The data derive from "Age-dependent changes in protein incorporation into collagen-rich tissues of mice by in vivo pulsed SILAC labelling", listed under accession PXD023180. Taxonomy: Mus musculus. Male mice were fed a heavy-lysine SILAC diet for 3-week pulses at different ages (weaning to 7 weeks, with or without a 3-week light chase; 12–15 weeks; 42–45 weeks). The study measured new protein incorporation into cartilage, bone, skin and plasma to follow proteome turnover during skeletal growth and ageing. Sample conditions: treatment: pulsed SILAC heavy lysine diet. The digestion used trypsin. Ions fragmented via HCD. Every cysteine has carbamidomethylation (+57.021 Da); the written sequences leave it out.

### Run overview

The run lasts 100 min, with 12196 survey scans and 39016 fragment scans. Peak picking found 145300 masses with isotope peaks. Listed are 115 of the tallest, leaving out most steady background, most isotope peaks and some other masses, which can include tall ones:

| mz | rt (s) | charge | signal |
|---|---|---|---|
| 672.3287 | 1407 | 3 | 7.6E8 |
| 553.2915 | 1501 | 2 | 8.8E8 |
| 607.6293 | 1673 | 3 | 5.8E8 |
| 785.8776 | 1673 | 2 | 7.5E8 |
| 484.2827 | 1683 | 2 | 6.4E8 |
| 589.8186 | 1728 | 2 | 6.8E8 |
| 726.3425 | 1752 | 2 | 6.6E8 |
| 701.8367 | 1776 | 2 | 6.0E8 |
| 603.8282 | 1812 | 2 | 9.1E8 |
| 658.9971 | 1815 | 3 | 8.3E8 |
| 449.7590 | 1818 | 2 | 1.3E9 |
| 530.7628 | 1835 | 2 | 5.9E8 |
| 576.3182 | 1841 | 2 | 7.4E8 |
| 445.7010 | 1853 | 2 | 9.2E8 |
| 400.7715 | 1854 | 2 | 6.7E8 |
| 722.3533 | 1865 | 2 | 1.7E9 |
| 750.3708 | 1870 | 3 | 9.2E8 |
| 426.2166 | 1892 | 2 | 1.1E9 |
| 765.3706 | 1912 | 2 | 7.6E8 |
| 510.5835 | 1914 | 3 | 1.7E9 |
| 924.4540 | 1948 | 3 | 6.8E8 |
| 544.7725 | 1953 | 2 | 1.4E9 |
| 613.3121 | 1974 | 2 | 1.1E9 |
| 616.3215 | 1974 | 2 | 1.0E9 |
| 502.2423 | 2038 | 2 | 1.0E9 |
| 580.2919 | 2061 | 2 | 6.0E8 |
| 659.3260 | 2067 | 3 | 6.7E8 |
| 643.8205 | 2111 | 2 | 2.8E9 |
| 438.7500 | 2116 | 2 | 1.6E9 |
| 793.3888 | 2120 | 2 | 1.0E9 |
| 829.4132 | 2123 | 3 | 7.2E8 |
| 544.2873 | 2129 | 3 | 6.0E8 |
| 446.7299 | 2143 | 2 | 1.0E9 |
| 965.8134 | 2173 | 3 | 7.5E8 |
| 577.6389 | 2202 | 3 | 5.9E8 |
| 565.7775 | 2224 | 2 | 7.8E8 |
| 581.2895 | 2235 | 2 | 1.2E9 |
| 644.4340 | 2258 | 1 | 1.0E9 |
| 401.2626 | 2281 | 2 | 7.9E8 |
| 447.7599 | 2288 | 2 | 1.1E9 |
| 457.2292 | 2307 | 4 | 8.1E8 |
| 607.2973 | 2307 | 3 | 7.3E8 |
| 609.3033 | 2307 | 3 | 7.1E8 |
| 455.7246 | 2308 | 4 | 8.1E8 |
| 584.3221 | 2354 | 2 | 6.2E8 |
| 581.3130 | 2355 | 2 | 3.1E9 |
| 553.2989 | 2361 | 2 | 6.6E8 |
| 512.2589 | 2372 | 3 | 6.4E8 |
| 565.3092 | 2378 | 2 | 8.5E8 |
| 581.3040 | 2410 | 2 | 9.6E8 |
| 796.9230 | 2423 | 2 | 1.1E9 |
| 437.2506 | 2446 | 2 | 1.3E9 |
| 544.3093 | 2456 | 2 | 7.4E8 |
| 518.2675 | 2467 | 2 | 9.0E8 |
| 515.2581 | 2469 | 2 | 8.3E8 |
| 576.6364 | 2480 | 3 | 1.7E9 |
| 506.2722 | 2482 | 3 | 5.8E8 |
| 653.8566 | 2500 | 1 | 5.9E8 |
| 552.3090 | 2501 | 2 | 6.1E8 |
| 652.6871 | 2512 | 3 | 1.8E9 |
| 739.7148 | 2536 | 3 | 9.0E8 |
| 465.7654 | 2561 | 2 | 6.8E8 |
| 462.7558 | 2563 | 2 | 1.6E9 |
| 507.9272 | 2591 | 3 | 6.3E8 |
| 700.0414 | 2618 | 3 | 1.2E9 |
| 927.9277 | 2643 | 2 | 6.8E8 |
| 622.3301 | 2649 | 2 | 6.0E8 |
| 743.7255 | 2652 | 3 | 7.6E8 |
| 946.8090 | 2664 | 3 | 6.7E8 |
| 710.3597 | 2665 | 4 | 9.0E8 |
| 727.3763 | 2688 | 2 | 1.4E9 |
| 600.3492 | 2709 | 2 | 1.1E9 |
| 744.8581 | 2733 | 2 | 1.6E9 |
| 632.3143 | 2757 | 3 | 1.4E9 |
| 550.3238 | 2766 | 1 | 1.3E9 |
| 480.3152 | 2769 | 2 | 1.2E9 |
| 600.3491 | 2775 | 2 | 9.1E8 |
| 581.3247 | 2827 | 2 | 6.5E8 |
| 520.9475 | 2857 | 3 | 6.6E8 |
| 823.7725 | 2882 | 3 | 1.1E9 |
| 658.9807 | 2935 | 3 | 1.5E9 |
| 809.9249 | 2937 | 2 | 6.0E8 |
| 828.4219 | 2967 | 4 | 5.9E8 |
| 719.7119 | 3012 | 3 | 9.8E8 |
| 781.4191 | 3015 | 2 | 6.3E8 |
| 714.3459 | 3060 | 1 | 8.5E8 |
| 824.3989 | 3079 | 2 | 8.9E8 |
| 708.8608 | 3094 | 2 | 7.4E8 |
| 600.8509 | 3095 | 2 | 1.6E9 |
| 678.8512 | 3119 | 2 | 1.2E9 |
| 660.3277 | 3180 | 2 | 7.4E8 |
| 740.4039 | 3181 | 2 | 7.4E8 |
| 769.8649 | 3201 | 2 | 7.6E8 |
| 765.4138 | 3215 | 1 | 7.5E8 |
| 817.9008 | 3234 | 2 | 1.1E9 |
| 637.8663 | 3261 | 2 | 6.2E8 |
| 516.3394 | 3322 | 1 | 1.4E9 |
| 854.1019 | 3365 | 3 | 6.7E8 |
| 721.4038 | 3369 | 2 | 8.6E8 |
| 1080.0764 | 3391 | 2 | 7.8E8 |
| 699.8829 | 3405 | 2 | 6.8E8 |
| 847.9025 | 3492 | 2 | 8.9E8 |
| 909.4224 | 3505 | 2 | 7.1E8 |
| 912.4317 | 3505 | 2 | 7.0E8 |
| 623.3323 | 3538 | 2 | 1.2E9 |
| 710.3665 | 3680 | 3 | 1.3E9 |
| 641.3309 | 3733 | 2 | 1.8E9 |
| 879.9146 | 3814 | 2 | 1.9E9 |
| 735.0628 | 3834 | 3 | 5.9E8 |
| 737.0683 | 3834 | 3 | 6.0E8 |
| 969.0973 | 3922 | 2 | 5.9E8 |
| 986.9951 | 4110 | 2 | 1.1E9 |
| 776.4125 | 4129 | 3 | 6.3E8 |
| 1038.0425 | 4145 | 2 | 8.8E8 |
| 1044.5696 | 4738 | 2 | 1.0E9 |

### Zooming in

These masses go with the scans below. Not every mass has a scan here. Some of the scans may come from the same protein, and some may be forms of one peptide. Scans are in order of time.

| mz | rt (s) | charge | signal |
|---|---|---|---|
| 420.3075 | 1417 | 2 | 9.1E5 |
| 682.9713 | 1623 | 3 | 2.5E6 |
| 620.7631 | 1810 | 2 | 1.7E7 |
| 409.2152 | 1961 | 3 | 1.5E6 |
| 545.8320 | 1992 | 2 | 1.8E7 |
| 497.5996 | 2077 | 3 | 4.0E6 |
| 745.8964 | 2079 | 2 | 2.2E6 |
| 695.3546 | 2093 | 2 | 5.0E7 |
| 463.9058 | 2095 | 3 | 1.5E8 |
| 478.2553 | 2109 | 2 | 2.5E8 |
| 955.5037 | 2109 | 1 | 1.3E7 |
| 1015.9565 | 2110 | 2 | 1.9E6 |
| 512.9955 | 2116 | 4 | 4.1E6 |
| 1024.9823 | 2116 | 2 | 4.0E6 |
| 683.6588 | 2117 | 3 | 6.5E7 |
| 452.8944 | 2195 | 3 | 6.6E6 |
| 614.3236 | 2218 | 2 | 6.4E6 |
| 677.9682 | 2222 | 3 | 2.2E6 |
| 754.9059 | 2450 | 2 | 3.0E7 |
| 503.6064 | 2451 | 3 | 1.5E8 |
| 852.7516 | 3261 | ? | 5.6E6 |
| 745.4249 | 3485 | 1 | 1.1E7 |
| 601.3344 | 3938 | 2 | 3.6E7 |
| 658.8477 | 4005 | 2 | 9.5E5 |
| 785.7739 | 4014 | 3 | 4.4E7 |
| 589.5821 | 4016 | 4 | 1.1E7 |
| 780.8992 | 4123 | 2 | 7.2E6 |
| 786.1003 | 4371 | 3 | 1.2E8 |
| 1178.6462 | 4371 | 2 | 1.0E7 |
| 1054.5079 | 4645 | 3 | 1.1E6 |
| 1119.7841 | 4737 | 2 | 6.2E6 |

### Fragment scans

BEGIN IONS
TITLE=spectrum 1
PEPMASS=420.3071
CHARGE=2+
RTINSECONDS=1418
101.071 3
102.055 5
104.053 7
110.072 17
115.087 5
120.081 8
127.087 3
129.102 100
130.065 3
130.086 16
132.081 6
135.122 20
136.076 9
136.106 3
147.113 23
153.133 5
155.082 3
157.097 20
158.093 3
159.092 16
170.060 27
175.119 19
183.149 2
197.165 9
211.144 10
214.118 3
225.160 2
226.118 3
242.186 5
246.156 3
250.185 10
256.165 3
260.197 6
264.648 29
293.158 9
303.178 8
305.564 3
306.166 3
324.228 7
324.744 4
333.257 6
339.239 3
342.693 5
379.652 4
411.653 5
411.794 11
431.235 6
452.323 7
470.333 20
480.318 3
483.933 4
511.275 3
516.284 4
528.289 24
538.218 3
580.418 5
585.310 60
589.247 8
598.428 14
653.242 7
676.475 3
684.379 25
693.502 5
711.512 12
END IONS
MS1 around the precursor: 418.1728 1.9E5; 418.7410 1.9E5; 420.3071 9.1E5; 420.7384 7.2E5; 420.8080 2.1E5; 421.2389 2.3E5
Possible sequences:
1) KIKPLLK, 0.98
Protein: Myosin-1 (Myh1, Q5SX40) (or a close relative)
Assigned peaks: y1-H2O 129.102, y1-NH3 130.086, y1 147.113, b2-NH3 225.160, b2 242.186, y2 260.197, p-NH3 2+ 411.794, y4-H2O 452.323, y4 470.333, b5 580.418, y5 598.428, b6-NH3 676.475, b6 693.502, y6 711.512

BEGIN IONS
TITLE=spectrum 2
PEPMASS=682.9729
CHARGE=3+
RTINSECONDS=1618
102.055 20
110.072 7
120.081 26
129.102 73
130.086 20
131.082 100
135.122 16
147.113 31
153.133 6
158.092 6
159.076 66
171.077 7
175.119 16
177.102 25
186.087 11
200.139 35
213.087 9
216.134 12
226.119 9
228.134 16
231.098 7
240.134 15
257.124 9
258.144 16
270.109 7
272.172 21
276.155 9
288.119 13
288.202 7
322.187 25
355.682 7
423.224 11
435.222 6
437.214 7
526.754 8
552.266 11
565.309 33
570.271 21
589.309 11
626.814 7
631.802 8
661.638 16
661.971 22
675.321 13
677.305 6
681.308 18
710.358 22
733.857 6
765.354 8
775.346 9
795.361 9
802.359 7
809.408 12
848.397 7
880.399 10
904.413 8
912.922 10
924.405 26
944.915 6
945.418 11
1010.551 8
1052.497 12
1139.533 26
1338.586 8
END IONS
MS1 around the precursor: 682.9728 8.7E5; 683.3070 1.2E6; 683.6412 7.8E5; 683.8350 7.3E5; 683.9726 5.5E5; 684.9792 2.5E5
Possible sequences:
1) SAETEKEMANM(ox)KEEFEK, 0.60
2) SAETEKEM(ox)ANMKEEFEK, 0.40
Protein: Myosin-1 (Myh1, Q5SX40)
Assigned peaks for the first candidate: immonium E 102.055, immonium F 120.081, y1-H2O 129.102, y1-NH3 130.086, a2 131.082, y1 147.113, b2 159.076, y2-H2O 258.144, b3-H2O 270.109, y2 276.155, b3 288.119, y3 423.224, y4 552.266, p-CH4SO 3+ 661.638, p-CH4SO 3+ isotope 661.971, y5 681.308, y12 2+ 765.354, b7 775.346, y6 809.408, y14-CH4SO 2+ 848.397, y14 2+ 880.399, y15-CH4SO 2+ 912.922, y15 2+ 944.915, y15 2+ isotope 945.418

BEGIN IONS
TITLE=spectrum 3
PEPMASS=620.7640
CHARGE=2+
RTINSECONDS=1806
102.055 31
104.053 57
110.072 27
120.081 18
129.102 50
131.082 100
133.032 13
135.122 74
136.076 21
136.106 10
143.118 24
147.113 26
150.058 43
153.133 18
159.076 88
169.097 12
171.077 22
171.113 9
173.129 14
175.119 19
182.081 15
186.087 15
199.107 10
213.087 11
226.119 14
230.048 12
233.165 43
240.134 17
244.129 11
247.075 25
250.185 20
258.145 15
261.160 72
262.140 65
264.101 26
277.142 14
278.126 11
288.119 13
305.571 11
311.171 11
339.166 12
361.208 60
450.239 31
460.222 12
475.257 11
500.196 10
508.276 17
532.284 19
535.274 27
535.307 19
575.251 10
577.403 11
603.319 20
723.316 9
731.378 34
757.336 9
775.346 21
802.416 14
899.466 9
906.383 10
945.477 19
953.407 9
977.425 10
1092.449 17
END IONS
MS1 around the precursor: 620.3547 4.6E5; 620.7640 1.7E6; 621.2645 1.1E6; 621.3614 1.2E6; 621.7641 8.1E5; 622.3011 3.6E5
Possible sequences:
1) SAETEKEMANM, 0.99
Protein: Myosin-1 (Myh1, Q5SX40) (or a close relative)
Assigned peaks: immonium E 102.055, immonium M 104.053, a2 131.082, y1 150.058, b2 159.076, y2-NH3 247.075, y2 264.101, b3 288.119, internal KEMA 460.222, b5-H2O 500.196, y6 723.316, b7-H2O 757.336, b7 775.346, b8 906.383, y8 953.407, b9 977.425

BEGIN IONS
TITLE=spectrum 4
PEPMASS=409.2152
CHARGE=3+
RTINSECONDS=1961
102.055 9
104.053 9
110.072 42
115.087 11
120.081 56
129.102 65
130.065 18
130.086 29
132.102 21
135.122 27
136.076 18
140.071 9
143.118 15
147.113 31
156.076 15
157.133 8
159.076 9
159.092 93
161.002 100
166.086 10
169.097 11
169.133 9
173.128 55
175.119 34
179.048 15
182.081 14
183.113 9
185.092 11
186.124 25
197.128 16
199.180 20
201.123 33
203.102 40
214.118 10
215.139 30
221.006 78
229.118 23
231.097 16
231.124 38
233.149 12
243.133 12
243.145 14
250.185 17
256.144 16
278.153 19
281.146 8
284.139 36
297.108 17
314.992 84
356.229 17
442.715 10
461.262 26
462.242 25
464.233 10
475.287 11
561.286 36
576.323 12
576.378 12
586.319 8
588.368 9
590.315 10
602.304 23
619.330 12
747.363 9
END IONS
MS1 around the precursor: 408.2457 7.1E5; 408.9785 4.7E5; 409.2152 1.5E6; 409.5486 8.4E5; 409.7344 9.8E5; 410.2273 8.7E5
Possible sequences:
1) NVKHWPWMK, 0.99
Protein: Myosin-1 (Myh1, Q5SX40) (or a close relative)
Assigned peaks: immonium M 104.053, immonium H 110.072, y1-H2O 129.102, y1-NH3 130.086, y1 147.113, immonium W 159.092, a2 186.124, b2 214.118, y2 278.153, y4 2+ 281.146, y6 2+ 442.715, b4-H2O 461.262, b4-NH3 462.242, y3 464.233, y4 561.286, y5 747.363

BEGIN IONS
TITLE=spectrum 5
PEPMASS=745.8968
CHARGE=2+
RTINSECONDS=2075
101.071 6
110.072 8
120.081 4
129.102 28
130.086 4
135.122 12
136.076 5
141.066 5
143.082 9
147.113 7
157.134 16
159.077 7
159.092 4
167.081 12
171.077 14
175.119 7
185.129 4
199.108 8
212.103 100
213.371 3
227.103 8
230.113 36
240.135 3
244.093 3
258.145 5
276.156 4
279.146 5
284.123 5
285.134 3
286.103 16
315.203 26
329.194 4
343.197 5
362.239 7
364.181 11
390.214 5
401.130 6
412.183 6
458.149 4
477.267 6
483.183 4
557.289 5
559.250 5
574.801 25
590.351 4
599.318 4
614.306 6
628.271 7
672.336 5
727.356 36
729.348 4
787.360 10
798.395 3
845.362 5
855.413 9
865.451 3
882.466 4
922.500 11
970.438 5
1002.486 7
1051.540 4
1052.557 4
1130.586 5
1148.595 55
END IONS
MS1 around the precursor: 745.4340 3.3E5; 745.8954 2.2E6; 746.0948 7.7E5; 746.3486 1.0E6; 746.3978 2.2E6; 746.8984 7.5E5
Possible sequences:
1) ASAIPEGQFIDSKK, 0.99
Protein: Myosin-1 (Myh1, Q5SX40) (or a close relative)
Assigned peaks: immonium Q 101.071, immonium F 120.081, y1-H2O 129.102, y1-NH3 130.086, b2-H2O 141.066, y1 147.113, internal AI-CO 157.134, b2 159.077, internal AI 185.129, internal PE-CO 199.108, b3-H2O 212.103, internal PE 227.103, b3 230.113, internal PEG 284.123, a4 315.203, b4 343.197, y3 362.239, internal PEGQ 412.183, y4 477.267, internal PEGQF 559.250, y10 2+ 574.801, y5 590.351, internal PEGQFI 672.336, y8 922.500, y9 1051.540, y10-H2O 1130.586, y10 1148.595

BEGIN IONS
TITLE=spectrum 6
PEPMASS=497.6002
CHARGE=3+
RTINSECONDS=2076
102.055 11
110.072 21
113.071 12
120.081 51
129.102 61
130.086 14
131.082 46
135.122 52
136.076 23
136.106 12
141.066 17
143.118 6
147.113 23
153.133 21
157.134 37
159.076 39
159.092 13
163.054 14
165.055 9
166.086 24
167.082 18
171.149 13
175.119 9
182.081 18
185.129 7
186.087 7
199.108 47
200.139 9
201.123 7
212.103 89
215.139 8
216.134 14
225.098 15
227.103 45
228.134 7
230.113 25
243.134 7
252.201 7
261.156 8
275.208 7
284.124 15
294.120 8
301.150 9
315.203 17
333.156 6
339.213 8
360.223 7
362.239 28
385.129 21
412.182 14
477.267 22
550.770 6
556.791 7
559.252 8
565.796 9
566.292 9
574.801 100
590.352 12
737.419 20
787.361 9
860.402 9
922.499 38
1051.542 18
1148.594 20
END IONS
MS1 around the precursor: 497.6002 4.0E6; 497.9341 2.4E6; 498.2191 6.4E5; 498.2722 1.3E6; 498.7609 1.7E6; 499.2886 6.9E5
Same neutral mass as scan 5, in a different charge state and at about the same time. Shared peaks include scan 5's y1, y3, y4, y5, y8, y9, y10 and y10 2+.
Possible sequences:
1) ASAIPEGQFIDSKK, 0.99
Protein: Myosin-1 (Myh1, Q5SX40) (or a close relative)
Assigned peaks: immonium E 102.055, immonium F 120.081, y1-H2O 129.102, y1-NH3 130.086, a2 131.082, b2-H2O 141.066, y1 147.113, internal AI-CO 157.134, b2 159.076, internal AI 185.129, internal GQ 186.087, internal PE-CO 199.108, b3-H2O 212.103, internal SK 216.134, internal PE 227.103, b3 230.113, y2 275.208, internal PEG 284.124, internal GQF 333.156, y3 362.239, internal PEGQ 412.182, y4 477.267, internal PEGQF 559.252, y10-H2O 2+ 565.796, y10-NH3 2+ 566.292, y10 2+ 574.801, y5 590.352, y6 737.419, y8 922.499, y9 1051.542, y10 1148.594

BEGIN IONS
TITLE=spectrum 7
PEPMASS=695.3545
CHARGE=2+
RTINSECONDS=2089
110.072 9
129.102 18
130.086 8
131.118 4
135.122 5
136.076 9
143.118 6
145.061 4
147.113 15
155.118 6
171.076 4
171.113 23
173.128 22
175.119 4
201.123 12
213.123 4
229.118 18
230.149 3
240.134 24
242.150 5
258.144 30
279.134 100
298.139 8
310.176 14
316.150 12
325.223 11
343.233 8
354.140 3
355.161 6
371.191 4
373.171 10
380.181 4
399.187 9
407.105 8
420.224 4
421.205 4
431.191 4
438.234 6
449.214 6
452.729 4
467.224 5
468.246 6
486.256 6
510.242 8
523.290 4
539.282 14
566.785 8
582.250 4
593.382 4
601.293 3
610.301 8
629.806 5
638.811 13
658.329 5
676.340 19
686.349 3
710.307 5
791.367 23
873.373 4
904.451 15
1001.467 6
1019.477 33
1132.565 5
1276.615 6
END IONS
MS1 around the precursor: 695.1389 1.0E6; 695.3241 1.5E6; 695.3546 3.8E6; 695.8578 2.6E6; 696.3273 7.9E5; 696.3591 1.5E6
Possible sequences:
1) LGSIDIDHTQYK, 0.99
Protein: Myosin-1 (Myh1, Q5SX40) (or a close relative)
Assigned peaks: immonium H 110.072, y1-H2O 129.102, y1-NH3 130.086, immonium Y 136.076, a2 143.118, internal GS 145.061, y1 147.113, b2 171.113, internal SI-CO 173.128, internal SI 201.123, internal ID 229.118, a3 230.149, b3-H2O 240.134, b3 258.144, internal SID-H2O 298.139, y2 310.176, internal SID 316.150, internal DHT 354.140, internal GSID 373.171, y3-H2O 420.224, y3-NH3 421.205, y3 438.234, y7 2+ 452.729, internal IDHT 467.224, b5-H2O 468.246, b5 486.256, y8 2+ 510.242, y4 539.282, y9 2+ 566.785, y10-H2O 2+ 601.293, y10 2+ 610.301, y11-H2O 2+ 629.806, y11 2+ 638.811, y5-H2O 658.329, y5 676.340, p-H2O 2+ 686.349, y6 791.367, y7 904.451, y8-H2O 1001.467, y8 1019.477, y9 1132.565, y11 1276.615

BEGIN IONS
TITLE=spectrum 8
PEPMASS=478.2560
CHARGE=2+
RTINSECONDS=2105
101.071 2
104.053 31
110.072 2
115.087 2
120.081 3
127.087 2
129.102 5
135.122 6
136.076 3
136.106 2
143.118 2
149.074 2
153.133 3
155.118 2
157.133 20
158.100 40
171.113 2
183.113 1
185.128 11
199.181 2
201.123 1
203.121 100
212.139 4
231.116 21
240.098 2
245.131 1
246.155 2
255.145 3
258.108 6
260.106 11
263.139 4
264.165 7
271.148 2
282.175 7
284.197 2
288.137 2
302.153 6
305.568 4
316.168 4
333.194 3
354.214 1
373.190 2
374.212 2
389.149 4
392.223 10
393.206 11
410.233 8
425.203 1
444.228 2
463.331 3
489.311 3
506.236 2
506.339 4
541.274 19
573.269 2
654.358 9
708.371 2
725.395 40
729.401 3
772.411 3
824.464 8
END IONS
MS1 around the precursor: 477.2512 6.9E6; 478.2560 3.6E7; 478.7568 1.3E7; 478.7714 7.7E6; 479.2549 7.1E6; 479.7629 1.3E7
Possible sequences:
1) MVALMQEK(+6), 0.99
Protein: Myosin-1 (Myh1, Q5SX40) (or a close relative)
Assigned peaks: immonium Q 101.071, immonium M 104.053, y1-H2O 135.122, y1-NH3 136.106, internal VA-CO 143.118, y1 153.133, internal AL-CO 157.133, internal VA 171.113, internal AL 185.128, a2 203.121, b2 231.116, internal QE-H2O 240.098, internal LM 245.131, internal QE 258.108, internal MQ 260.106, y2-H2O 264.165, y2 282.175, internal VAL 284.197, b3 302.153, internal ALM 316.168, internal LMQ 373.190, internal MQE 389.149, y3-H2O 392.223, y3-NH3 393.206, y3 410.233, internal ALMQ 444.228, y4 541.274, y5 654.358, y6-NH3 708.371, y6 725.395, y7 824.464

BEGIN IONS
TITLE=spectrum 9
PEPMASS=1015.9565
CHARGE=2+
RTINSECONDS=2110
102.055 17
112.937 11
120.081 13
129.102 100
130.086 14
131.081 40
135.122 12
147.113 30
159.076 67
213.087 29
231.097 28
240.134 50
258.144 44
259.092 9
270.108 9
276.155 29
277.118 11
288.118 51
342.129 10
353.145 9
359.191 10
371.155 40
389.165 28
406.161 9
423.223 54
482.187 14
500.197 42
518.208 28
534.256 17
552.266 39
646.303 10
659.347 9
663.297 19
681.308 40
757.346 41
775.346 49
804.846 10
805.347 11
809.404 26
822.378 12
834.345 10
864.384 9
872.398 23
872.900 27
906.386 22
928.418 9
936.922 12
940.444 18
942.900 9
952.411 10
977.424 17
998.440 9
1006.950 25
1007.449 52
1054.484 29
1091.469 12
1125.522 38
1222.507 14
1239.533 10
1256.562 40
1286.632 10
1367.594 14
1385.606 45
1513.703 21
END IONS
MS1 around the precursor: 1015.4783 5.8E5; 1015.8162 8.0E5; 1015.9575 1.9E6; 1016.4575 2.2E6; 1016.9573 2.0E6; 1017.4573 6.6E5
Against scan 3, the neutral mass is about 790.38 Da heavier. Recurring here: scan 3's b2, b3, b7, b8 and b9. Shifted by that mass: scan 3's y1 to 940.444 (y7 here), y2 to 1054.484 (y8 here), y6 to 1513.703 (y12 here).
Possible sequences:
1) SAETEKEMANMKEEFEK, 0.99
Protein: Myosin-1 (Myh1, Q5SX40)
Assigned peaks: immonium E 102.055, immonium F 120.081, y1-H2O 129.102, y1-NH3 130.086, a2 131.081, y1 147.113, b2 159.076, internal ET-H2O 213.087, internal ET 231.097, y2-H2O 258.144, internal EE 259.092, b3-H2O 270.108, y2 276.155, internal EF 277.118, b3 288.118, internal TEK 359.191, b4-H2O 371.155, b4 389.165, internal EEF 406.161, y3 423.223, b5-H2O 500.197, b5 518.208, y4-H2O 534.256, y4 552.266, b6 646.303, y5-H2O 663.297, y5 681.308, b7 775.346, b14 2+ 804.846, b14 2+ isotope 805.347, y6 809.404, y14 2+ 872.398, y14 2+ isotope 872.900, b8 906.386, y15 2+ 936.922, y7 940.444, b16 2+ 942.900, b9 977.424, p-H2O 2+ 1006.950, p-NH3 2+ 1007.449, y8 1054.484, b10 1091.469, y9 1125.522, b11 1222.507, y10-NH3 1239.533, y10 1256.562, y11-H2O 1367.594, y11 1385.606, y12 1513.703

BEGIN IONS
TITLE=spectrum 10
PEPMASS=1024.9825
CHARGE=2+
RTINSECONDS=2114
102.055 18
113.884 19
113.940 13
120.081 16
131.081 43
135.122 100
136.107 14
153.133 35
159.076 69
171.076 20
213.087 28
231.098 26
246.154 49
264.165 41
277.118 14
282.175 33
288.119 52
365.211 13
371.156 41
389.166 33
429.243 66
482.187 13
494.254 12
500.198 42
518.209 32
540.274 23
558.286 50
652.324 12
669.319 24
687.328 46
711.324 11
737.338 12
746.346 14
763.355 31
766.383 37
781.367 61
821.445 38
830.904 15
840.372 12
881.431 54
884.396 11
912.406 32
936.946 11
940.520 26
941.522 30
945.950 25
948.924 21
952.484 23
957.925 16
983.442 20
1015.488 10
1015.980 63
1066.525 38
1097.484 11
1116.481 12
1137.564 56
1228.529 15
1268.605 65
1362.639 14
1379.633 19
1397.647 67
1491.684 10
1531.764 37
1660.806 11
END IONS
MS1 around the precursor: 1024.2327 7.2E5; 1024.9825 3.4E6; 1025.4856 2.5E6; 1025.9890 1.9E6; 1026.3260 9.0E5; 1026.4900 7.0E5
Compared with scan 9, the neutral mass is about 18.05 Da heavier. The peaks in common include that scan's b2, b3, b4 and b5. Moved by the same mass, divided by the ion's charge: scan 9's y12 to 1531.764, y14 2+ to 881.431, y15 2+ to 945.950.
Possible sequences:
1) SAETEK(+6)EMANMK(+6)EEFEK(+6), 0.99
Protein: Myosin-1 (Myh1, Q5SX40)
Assigned peaks: immonium E 102.055, immonium F 120.081, a2 131.081, y1-H2O 135.122, y1-NH3 136.107, y1 153.133, b2 159.076, internal ET-H2O 213.087, internal ET 231.098, y2-H2O 264.165, internal EF 277.118, y2 282.175, b3 288.119, internal TEK(+6) 365.211, b4-H2O 371.156, b4 389.166, y3 429.243, internal ETEK(+6) 494.254, b5-H2O 500.198, b5 518.209, y4-H2O 540.274, y4 558.286, b6 652.324, y5-H2O 669.319, y5 687.328, b13-H2O 2+ 737.338, b13 2+ 746.346, b7-H2O 763.355, y12 2+ 766.383, b7 781.367, y6 821.445, y13 2+ 830.904, y14 2+ 881.431, b15 2+ 884.396, b8 912.406, y15-H2O 2+ 936.946, y15 2+ 945.950, b16 2+ 948.924, y7 952.484, b9 983.442, p-H2O 2+ 1015.980, y8 1066.525, b10 1097.484, y9 1137.564, b11 1228.529, y10 1268.605, b12 1362.639, y11-H2O 1379.633, y11 1397.647, b13 1491.684, y12 1531.764, y13 1660.806

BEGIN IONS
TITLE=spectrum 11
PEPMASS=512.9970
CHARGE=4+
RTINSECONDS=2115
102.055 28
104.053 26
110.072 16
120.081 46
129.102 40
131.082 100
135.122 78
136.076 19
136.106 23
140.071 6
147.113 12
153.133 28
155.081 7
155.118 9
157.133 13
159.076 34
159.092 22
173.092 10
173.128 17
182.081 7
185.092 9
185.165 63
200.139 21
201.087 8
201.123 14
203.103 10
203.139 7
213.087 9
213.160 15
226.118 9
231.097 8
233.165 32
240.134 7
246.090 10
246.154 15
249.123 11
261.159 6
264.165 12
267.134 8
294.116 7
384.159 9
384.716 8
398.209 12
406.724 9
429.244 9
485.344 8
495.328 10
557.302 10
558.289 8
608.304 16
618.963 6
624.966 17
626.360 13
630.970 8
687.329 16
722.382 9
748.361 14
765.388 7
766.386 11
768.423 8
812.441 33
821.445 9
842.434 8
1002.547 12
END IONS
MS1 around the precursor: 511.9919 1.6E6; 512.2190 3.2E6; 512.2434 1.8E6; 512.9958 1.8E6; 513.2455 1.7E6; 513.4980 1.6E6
The same neutral mass as scan 10, at another charge and at about the same time. Shared peaks include that scan's b2, y1, y3, y4, y5, y6 and y12 2+.
Possible sequences:
1) SAETEK(+6)EMANMK(+6)EEFEK(+6), 0.90
Protein: Myosin-1 (Myh1, Q5SX40)
Assigned peaks: immonium E 102.055, immonium M 104.053, immonium F 120.081, a2 131.082, y1-H2O 135.122, y1-NH3 136.106, y1 153.133, b2 159.076, y2-H2O 264.165, y3 429.244, y4 558.289, y15 3+ 630.970, y5 687.329, y12 2+ 766.386, y6 821.445

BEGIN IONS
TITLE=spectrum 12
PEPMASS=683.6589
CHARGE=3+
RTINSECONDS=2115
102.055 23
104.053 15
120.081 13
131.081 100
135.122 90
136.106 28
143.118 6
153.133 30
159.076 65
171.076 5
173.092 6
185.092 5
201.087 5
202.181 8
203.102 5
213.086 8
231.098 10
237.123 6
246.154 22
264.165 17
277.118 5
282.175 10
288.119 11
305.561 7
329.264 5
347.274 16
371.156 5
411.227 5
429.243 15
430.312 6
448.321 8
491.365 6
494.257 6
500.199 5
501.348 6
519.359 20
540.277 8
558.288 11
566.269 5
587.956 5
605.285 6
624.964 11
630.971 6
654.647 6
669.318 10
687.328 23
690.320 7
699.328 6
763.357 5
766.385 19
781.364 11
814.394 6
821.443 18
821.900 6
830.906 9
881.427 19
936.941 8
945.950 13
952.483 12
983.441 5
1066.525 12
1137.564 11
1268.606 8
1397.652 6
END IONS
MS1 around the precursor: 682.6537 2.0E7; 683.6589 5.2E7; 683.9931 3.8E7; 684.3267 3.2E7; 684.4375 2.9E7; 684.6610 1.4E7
Same neutral mass as scan 11, at another charge and at about the same time. Shared peaks include that scan's b2, y1, y3, y4, y5, y6, y12 2+ and y15 3+.
Possible sequences:
1) SAETEK(+6)EMANMK(+6)EEFEK(+6), 0.99
Protein: Myosin-1 (Myh1, Q5SX40)
Assigned peaks: immonium E 102.055, immonium M 104.053, immonium F 120.081, a2 131.081, y1-H2O 135.122, y1-NH3 136.106, y1 153.133, b2 159.076, internal AE-CO 173.092, internal AE 201.087, internal ET-CO 203.102, internal ET-H2O 213.086, internal ET 231.098, y2-H2O 264.165, internal EF 277.118, y2 282.175, b3 288.119, b4-H2O 371.156, y6 2+ 411.227, y3 429.243, internal ETEK(+6) 494.257, b5-H2O 500.199, y4-H2O 540.277, y4 558.288, y14 3+ 587.956, y15 3+ 630.971, y16 3+ 654.647, y5-H2O 669.318, y5 687.328, y11-H2O 2+ 690.320, y11 2+ 699.328, b7-H2O 763.357, y12 2+ 766.385, b7 781.364, y6 821.443, y13-H2O 2+ 821.900, y13 2+ 830.906, y14 2+ 881.427, y15-H2O 2+ 936.941, y15 2+ 945.950, y7 952.483, b9 983.441, y8 1066.525, y9 1137.564, y10 1268.606, y11 1397.652

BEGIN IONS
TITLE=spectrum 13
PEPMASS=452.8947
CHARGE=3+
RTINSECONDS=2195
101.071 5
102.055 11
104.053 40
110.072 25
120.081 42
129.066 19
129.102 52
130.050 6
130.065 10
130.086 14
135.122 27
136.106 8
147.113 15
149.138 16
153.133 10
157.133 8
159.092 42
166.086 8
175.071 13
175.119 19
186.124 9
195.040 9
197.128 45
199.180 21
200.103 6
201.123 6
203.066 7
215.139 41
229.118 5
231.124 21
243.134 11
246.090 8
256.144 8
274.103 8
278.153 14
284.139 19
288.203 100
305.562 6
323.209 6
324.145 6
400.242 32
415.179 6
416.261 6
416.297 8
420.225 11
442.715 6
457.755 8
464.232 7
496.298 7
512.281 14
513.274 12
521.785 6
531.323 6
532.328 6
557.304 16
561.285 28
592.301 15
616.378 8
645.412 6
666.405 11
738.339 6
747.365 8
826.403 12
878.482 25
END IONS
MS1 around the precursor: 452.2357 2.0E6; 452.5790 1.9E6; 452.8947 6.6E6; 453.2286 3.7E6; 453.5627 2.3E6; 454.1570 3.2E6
Compared with scan 4, this peptide measures about 131.04 Da heavier. The peaks in common include scan 4's y1, y2, y3, y4, y5 and y6 2+.
Possible sequences:
1) MNVKHWPWMK, 0.99
Protein: Myosin-1 (Myh1, Q5SX40) (or a close relative)
Assigned peaks: immonium M 104.053, immonium H 110.072, y1-H2O 129.102, y1-NH3 130.086, y1 147.113, immonium W 159.092, b2 246.090, y2 278.153, internal PWM 415.179, y6 2+ 442.715, y3 464.232, y4 561.285, b5-H2O 592.301, y5 747.365

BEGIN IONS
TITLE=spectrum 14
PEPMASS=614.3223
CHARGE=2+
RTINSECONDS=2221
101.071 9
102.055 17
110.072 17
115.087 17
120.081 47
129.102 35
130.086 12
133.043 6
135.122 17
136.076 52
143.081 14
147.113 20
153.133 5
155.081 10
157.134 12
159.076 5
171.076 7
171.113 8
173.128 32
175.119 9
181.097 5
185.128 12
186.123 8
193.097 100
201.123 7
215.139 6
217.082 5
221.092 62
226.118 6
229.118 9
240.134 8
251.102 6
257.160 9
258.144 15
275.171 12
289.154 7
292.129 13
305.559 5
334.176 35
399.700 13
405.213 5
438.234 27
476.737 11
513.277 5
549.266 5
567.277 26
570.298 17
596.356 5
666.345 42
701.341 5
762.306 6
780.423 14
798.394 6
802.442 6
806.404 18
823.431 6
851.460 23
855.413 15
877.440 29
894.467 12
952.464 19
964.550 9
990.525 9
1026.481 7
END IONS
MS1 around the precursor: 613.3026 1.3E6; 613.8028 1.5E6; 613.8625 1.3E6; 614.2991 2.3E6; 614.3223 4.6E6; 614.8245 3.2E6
Possible sequences:
1) GYLAR(cit)VEYQK, 0.90
Protein: Myosin-1 (Myh1, Q5SX40)
Assigned peaks: immonium Q 101.071, immonium E 102.055, y1-H2O 129.102, y1-NH3 130.086, immonium Y 136.076, y1 147.113, internal LA-CO 157.134, internal LA 185.128, a2 193.097, internal VE-CO 201.123, b2 221.092, internal VE 229.118, y2-H2O 257.160, y2-NH3 258.144, y2 275.171, internal YQ 292.129, b3 334.176, b4 405.213, y3 438.234, y4-H2O 549.266, y4 567.277, y5 666.345, y6-NH3 806.404, y6 823.431, y7-NH3 877.440, y7 894.467, y8-NH3 990.525

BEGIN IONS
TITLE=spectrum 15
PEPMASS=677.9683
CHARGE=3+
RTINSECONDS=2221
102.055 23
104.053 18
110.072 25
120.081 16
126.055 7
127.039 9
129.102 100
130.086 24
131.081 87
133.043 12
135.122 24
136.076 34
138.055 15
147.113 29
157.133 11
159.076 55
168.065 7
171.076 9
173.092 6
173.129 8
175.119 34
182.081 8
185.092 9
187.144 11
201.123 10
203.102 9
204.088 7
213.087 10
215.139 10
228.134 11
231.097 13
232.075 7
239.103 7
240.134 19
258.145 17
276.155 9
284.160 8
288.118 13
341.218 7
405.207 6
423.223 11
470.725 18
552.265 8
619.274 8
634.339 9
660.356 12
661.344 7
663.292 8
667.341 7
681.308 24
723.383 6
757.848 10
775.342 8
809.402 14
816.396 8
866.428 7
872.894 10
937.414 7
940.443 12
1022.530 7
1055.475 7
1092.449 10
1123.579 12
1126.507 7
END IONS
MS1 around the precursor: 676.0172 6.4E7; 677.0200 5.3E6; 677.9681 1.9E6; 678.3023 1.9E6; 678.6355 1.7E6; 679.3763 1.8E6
Relative to scan 9, the neutral mass is about 0.98 Da heavier. The peaks in common include that scan's b7, y1, y2, y3, y4, y5, y6 and y7. Shifted by that mass, divided by the ion's charge: scan 9's b10 to 1092.449, y8 to 1055.475, y9 to 1126.507, y14 2+ to 872.894, y15 2+ to 937.414.
Possible sequences:
1) SAETEKEMAN(deam)MKEEFEK, 0.99
Protein: Myosin-1 (Myh1, Q5SX40)
Assigned peaks: immonium E 102.055, immonium M 104.053, immonium F 120.081, y1-H2O 129.102, y1-NH3 130.086, a2 131.081, y1 147.113, b2 159.076, internal ET-CO 203.102, internal ET-H2O 213.087, internal ET 231.097, y2-H2O 258.145, y2 276.155, b3 288.118, y6 2+ 405.207, y3 423.223, y7 2+ 470.725, y4 552.265, y5-H2O 663.292, y5 681.308, y12 2+ 757.848, b7 775.342, y6 809.402, y14 2+ 872.894, y15 2+ 937.414, y7 940.443, y8 1055.475, b10 1092.449, y9 1126.507

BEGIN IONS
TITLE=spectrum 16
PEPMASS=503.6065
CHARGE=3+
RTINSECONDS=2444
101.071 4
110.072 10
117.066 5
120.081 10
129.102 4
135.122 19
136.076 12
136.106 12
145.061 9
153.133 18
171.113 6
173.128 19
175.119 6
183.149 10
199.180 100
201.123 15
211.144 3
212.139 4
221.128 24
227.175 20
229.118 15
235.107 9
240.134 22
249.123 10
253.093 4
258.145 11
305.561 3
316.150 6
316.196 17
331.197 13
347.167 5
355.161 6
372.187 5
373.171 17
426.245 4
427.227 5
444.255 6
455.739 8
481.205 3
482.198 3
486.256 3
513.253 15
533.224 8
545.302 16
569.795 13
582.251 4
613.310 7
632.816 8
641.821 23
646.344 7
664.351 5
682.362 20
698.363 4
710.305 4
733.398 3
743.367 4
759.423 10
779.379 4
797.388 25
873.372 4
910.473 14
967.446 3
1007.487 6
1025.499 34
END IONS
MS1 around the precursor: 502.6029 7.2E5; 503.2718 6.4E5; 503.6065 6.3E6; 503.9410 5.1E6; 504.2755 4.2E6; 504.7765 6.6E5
Compared with scan 7, the neutral mass is about 119.10 Da heavier. Shifted by that mass, divided by the ion's charge: that scan's y6 to 910.473 (y7 here), y8 2+ to 569.795 (y9 2+ here), y11 2+ to 698.363 (y12 2+ here).
Possible sequences:
1) LLGSIDIDHTQYK(+6), 0.99
Protein: Myosin-1 (Myh1, Q5SX40) (or a close relative)
Assigned peaks: immonium Q 101.071, immonium H 110.072, internal GS-CO 117.066, y1-H2O 135.122, immonium Y 136.076, y1-NH3 136.106, internal GS 145.061, y1 153.133, internal LG 171.113, internal SI-CO 173.128, a2 199.180, internal SI 201.123, b2 227.175, internal ID 229.118, internal LGS-H2O 240.134, internal DH 253.093, internal LGS 258.145, internal SID 316.150, y2 316.196, internal GSID 373.171, y3-H2O 426.245, y3-NH3 427.227, y3 444.255, y7 2+ 455.739, internal DIDH 481.205, internal DHTQ 482.198, y8 2+ 513.253, y4 545.302, y9 2+ 569.795, y10 2+ 613.310, y11-H2O 2+ 632.816, y11 2+ 641.821, y5-H2O 664.351, y5 682.362, y12 2+ 698.363, y6-H2O 779.379, y6 797.388, y7 910.473, y8-H2O 1007.487, y8 1025.499

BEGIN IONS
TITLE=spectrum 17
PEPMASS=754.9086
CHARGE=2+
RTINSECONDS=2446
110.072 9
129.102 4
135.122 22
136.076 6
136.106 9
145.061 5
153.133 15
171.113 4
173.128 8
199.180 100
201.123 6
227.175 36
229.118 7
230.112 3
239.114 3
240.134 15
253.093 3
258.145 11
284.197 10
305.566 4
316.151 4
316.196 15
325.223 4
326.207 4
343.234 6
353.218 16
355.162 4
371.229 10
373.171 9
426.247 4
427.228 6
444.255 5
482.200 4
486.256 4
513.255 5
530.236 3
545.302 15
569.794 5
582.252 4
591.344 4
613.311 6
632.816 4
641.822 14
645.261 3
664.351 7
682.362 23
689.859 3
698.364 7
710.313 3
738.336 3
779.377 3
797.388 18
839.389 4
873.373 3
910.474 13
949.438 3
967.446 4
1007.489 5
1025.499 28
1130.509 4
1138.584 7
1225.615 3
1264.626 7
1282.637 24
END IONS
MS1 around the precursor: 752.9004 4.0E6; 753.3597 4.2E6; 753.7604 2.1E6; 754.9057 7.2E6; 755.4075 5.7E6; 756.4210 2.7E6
The same neutral mass as scan 16, at another charge and at about the same time. The peaks in common include scan 16's y6, y7, y8, y8 2+, y9 2+, y10 2+, y11 2+ and y12 2+.
Possible sequences:
1) LLGSIDIDHTQYK(+6), 0.99
Protein: Myosin-1 (Myh1, Q5SX40) (or a close relative)
Assigned peaks: immonium H 110.072, y1-H2O 135.122, immonium Y 136.076, y1-NH3 136.106, internal GS 145.061, y1 153.133, internal LG 171.113, internal SI-CO 173.128, a2 199.180, internal SI 201.123, b2 227.175, internal ID 229.118, internal TQ 230.112, internal HT 239.114, internal LGS-H2O 240.134, internal DH 253.093, internal LGS 258.145, b3 284.197, internal SID 316.151, y2 316.196, a4 343.234, b4-H2O 353.218, b4 371.229, internal GSID 373.171, y3-H2O 426.247, y3-NH3 427.228, y3 444.255, internal DHTQ 482.200, y8 2+ 513.255, internal HTQY 530.236, y4 545.302, y9 2+ 569.794, y10 2+ 613.311, y11-H2O 2+ 632.816, y11 2+ 641.822, y5-H2O 664.351, y5 682.362, y12 2+ 698.364, y6-H2O 779.377, y6 797.388, y7 910.474, y8-H2O 1007.489, y8 1025.499, y9 1138.584, y10 1225.615, y11-H2O 1264.626, y11 1282.637

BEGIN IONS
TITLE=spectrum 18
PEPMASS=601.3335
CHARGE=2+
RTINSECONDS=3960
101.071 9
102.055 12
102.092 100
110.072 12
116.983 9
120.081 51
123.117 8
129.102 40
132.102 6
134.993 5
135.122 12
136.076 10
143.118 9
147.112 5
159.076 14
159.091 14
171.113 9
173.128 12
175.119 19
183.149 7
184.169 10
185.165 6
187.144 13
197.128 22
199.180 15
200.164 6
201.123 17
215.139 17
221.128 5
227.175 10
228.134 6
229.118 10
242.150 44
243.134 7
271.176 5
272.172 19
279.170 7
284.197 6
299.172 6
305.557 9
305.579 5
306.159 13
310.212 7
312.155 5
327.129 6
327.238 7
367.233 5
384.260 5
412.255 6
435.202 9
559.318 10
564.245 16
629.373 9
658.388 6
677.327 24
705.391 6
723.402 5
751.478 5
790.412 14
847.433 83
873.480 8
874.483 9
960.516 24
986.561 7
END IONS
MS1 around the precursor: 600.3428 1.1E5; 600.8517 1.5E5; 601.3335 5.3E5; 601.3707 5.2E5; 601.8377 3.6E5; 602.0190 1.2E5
Possible sequences:
1) AGLLGLLEEMR, 0.99
Protein: Myosin-1 (Myh1, Q5SX40) (or a close relative)
Assigned peaks: a2 101.071, immonium E 102.055, y1 175.119, b3 242.150, internal GLL 284.197, y2 306.159, a5 384.260, b5 412.255, y3 435.202, y4 564.245, y5 677.327, y6 790.412, y7 847.433, y8 960.516

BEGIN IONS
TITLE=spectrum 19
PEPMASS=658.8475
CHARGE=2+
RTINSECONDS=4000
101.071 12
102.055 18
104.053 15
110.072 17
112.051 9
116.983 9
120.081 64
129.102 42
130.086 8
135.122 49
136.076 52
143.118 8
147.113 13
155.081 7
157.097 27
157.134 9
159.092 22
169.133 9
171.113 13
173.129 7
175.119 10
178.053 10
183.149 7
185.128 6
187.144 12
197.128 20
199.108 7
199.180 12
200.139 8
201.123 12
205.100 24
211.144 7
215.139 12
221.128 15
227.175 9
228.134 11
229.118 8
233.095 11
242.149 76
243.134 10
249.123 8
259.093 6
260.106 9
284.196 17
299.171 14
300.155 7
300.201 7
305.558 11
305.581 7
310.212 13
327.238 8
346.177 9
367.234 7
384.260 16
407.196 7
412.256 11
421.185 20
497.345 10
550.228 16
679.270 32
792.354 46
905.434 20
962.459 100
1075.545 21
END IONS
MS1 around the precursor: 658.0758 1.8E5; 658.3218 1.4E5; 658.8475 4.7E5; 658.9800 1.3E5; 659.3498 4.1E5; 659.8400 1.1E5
Relative to scan 18, this peptide measures about 115.03 Da heavier. Shared peaks include scan 18's b3 and b5. Moved by the same mass: that scan's y2 to 421.185 (y3 here), y3 to 550.228 (y4 here), y4 to 679.270 (y5 here), y5 to 792.354 (y6 here), y6 to 905.434 (y7 here).
Possible sequences:
1) AGLLGLLEEMRD, 0.99
Protein: Myosin-1 (Myh1, Q5SX40) (or a close relative)
Assigned peaks: a2 101.071, immonium E 102.055, immonium M 104.053, b3 242.149, internal GLL 284.196, a5 384.260, b5 412.256, y3 421.185, y4 550.228, y5 679.270, y6 792.354, y7 905.434, y8 962.459, y9 1075.545

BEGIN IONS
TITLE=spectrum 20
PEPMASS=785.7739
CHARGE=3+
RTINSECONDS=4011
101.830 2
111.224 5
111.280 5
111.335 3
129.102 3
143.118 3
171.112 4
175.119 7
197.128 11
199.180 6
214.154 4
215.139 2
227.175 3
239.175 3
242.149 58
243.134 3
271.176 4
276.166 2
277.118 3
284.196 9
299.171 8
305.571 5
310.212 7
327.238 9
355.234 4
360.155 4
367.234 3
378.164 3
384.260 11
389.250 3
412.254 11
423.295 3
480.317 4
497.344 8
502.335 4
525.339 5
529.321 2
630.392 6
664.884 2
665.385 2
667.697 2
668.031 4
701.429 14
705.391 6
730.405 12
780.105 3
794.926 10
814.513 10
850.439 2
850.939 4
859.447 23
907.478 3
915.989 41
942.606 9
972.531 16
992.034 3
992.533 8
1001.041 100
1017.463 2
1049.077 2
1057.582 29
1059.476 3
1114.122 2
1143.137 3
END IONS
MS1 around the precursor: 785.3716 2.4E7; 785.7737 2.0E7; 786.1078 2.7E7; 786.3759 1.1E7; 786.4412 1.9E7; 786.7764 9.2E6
Relative to scan 18, the neutral mass is about 1153.65 Da heavier. Recurring here: that scan's b3, b5 and y1.
Possible sequences:
1) AGLLGLLEEMRDDKLAQLITR, 0.99
Protein: Myosin-1 (Myh1, Q5SX40) (or a close relative)
Assigned peaks: internal GL-CO 143.118, internal GL 171.112, y1 175.119, internal IT-H2O 197.128, internal LL-CO 199.180, a3 214.154, internal IT 215.139, internal LL 227.175, b3 242.149, internal LE 243.134, y2 276.166, internal GLL 284.196, a4 327.238, b4 355.234, a5 384.260, y3 389.250, b5 412.254, a6 497.344, y4 502.335, b6 525.339, y9 2+ 529.321, y5 630.392, y11 2+ 664.884, y11 2+ isotope 665.385, y6 701.429, y18 3+ 705.391, y12 2+ 730.405, y13 2+ 794.926, y7 814.513, y14-H2O 2+ 850.439, y14-NH3 2+ 850.939, y14 2+ 859.447, y15-NH3 2+ 907.478, y15 2+ 915.989, y8 942.606, y16 2+ 972.531, y17-H2O 2+ 992.034, y17-NH3 2+ 992.533, y17 2+ 1001.041, y18-NH3 2+ 1049.077, y18 2+ 1057.582, y19 2+ 1114.122

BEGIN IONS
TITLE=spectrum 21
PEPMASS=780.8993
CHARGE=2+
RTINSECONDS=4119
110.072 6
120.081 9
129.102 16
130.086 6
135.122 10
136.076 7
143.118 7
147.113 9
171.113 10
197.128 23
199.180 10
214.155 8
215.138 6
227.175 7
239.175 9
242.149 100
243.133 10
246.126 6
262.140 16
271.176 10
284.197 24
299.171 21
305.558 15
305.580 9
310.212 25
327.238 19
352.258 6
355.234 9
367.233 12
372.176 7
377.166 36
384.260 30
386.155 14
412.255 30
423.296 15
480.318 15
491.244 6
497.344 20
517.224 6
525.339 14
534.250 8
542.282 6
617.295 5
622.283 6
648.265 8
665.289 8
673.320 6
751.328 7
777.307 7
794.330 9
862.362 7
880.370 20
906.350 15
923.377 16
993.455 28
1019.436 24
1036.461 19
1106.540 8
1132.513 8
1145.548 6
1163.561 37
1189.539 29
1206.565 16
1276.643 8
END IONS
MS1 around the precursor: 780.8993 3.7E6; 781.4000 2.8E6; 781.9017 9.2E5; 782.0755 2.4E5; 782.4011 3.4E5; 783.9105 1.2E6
Relative to scan 19, this peptide measures about 244.10 Da heavier. The peaks in common include that scan's b3 and b5. Moved by the same mass: that scan's y3 to 665.289 (y5 here), y4 to 794.330 (y6 here), y5 to 923.377 (y7 here), y6 to 1036.461 (y8 here), y8 to 1206.565 (y10 here).
Possible sequences:
1) AGLLGLLEEMR(cit)DDK, 0.90
Protein: Myosin-1 (Myh1, Q5SX40) (or a close relative)
Assigned peaks: y1-H2O 129.102, y1-NH3 130.086, internal GL-CO 143.118, y1 147.113, internal GL 171.113, internal LL-CO 199.180, a3 214.155, internal LE-CO 215.138, internal LL 227.175, b3 242.149, internal LE 243.133, y2 262.140, internal GLL 284.197, a4 327.238, b4 355.234, internal LEE 372.176, y3 377.166, a5 384.260, b5 412.255, a6 497.344, y4-NH3 517.224, b6 525.339, y4 534.250, y5-NH3 648.265, y5 665.289, y6-NH3 777.307, y6 794.330, y7-NH3 906.350, y7 923.377, y8-NH3 1019.436, y8 1036.461, y9-NH3 1132.513, y10-NH3 1189.539, y10 1206.565

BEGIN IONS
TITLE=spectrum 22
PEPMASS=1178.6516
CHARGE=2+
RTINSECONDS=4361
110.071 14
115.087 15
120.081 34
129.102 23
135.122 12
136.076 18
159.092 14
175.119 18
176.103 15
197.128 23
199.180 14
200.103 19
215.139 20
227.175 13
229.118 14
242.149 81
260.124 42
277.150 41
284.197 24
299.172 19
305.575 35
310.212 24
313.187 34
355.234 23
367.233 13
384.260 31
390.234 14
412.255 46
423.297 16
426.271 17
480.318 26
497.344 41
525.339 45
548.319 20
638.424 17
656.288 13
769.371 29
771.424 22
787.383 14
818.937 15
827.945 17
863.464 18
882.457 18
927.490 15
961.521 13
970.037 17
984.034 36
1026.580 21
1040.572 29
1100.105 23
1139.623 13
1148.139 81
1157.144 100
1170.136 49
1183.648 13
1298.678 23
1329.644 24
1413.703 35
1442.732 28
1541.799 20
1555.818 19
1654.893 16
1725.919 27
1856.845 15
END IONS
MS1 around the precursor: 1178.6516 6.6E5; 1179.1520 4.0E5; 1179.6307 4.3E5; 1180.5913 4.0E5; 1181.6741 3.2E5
Compared with scan 20, the neutral mass is about 0.99 Da heavier. Recurring here: that scan's b3, b4, b5 and b6. Shifted by that mass: that scan's y1 to 176.103, y2 to 277.150, y3 to 390.234.
Possible sequences:
1) AGLLGLLEEMRDDKLAQLITR(cit), 0.90
Protein: Myosin-1 (Myh1, Q5SX40) (or a close relative)
Assigned peaks: y1 176.103, b3 242.149, y2-NH3 260.124, y2 277.150, internal GLL 284.197, internal LAQ 313.187, b4 355.234, a5 384.260, y3 390.234, b5 412.255, internal LAQL 426.271, a6 497.344, b6 525.339, b7 638.424, b15-H2O 2+ 818.937, b15 2+ 827.945, b16 2+ 863.464, b17 2+ 927.490, b18 2+ 984.034, b19 2+ 1040.572, p-NH3 2+ 1170.136, b11 1183.648, b12 1298.678, b13 1413.703, b14 1541.799, b15 1654.893, b16 1725.919

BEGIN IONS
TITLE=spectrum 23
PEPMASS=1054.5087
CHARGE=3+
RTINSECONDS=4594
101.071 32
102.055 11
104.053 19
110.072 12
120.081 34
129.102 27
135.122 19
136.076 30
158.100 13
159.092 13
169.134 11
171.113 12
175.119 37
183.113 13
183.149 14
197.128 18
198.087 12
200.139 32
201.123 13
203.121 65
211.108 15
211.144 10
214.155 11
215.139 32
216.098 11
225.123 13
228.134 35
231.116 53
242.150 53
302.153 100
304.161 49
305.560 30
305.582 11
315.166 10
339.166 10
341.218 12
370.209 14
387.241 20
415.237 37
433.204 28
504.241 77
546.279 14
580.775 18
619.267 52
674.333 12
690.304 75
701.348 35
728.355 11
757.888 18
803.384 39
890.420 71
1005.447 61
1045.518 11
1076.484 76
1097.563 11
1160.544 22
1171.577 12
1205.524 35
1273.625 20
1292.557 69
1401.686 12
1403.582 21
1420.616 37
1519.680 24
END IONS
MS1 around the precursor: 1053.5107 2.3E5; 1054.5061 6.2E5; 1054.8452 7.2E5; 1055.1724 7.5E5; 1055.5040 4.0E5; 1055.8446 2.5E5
Possible sequences:
1) MVALMQEKNDLQLQVQSEADSLADAEER, 0.99
Protein: Myosin-1 (Myh1, Q5SX40)
Assigned peaks: immonium Q 101.071, immonium E 102.055, immonium M 104.053, internal VA 171.113, y1 175.119, internal SL-H2O 183.113, internal QS-H2O 198.087, internal QV-CO 200.139, internal SL 201.123, a2 203.121, internal LQ-CO 214.155, internal QS 216.098, internal QV 228.134, b2 231.116, internal LQ 242.150, b3 302.153, y2 304.161, internal VQS 315.166, internal LQV 341.218, internal QLQ 370.209, a4 387.241, b4 415.237, y3 433.204, y4 504.241, b5 546.279, b10 2+ 580.775, y5 619.267, b6 674.333, y6 690.304, b12 2+ 701.348, b13 2+ 757.888, b7 803.384, y8 890.420, y9 1005.447, b9 1045.518, y10 1076.484, b10 1160.544, y11 1205.524, b11 1273.625, y12 1292.557, b12 1401.686, y13-NH3 1403.582, y13 1420.616, y14 1519.680

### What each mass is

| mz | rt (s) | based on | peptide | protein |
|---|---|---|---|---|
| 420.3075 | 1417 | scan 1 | KIKPLLK | Myh1 (or a close relative) |
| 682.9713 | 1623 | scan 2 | SAETEKEMANM(ox)KEEFEK (site uncertain) | Myh1 |
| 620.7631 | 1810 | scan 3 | SAETEKEMANM | Myh1 (or a close relative) |
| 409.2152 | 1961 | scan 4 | NVKHWPWMK | Myh1 (or a close relative) |
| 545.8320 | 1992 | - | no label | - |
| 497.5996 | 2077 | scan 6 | ASAIPEGQFIDSKK | Myh1 (or a close relative) |
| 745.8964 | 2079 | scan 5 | ASAIPEGQFIDSKK | Myh1 (or a close relative) |
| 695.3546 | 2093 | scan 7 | LGSIDIDHTQYK | Myh1 (or a close relative) |
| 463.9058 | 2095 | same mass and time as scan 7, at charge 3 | LGSIDIDHTQYK | Myh1 (or a close relative) |
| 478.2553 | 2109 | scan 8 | MVALMQEK(+6) | Myh1 (or a close relative) |
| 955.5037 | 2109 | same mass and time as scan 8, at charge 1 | MVALMQEK(+6) | Myh1 (or a close relative) |
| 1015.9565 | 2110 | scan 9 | SAETEKEMANMKEEFEK | Myh1 |
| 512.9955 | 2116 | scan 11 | SAETEK(+6)EMANMK(+6)EEFEK(+6) | Myh1 |
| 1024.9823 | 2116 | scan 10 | SAETEK(+6)EMANMK(+6)EEFEK(+6) | Myh1 |
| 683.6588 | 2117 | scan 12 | SAETEK(+6)EMANMK(+6)EEFEK(+6) | Myh1 |
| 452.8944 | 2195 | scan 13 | MNVKHWPWMK | Myh1 (or a close relative) |
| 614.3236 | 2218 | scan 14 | GYLAR(cit)VEYQK | Myh1 |
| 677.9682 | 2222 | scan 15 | SAETEKEMAN(deam)MKEEFEK | Myh1 |
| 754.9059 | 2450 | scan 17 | LLGSIDIDHTQYK(+6) | Myh1 (or a close relative) |
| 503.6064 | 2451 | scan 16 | LLGSIDIDHTQYK(+6) | Myh1 (or a close relative) |
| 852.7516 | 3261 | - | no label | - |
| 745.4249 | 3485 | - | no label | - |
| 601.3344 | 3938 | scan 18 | AGLLGLLEEMR | Myh1 (or a close relative) |
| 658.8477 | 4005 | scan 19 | AGLLGLLEEMRD | Myh1 (or a close relative) |
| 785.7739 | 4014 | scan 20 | AGLLGLLEEMRDDKLAQLITR | Myh1 (or a close relative) |
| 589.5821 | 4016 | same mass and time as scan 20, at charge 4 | AGLLGLLEEMRDDKLAQLITR | Myh1 (or a close relative) |
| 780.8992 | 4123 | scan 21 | AGLLGLLEEMR(cit)DDK | Myh1 (or a close relative) |
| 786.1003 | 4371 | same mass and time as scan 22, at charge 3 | AGLLGLLEEMRDDKLAQLITR(cit) | Myh1 (or a close relative) |
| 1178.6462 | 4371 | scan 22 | AGLLGLLEEMRDDKLAQLITR(cit) | Myh1 (or a close relative) |
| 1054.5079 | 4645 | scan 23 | MVALMQEKNDLQLQVQSEADSLADAEER | Myh1 |
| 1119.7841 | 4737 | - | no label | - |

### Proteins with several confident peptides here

- Scans 1, 2, 3, 4, 5, 6, 7, 8, 9, 10, 11, 12, 13, 14, 15, 16, 17, 18, 19, 20, 21, 22 and 23: 15 peptides of Myosin-1 (Myh1, Q5SX40). These scans cover residues 734-747, 752-764, 774-794, 801-810, 829-838, 842-865 and 884-911 of its 1942 residues. 12 of the peptides could also come from a close relative.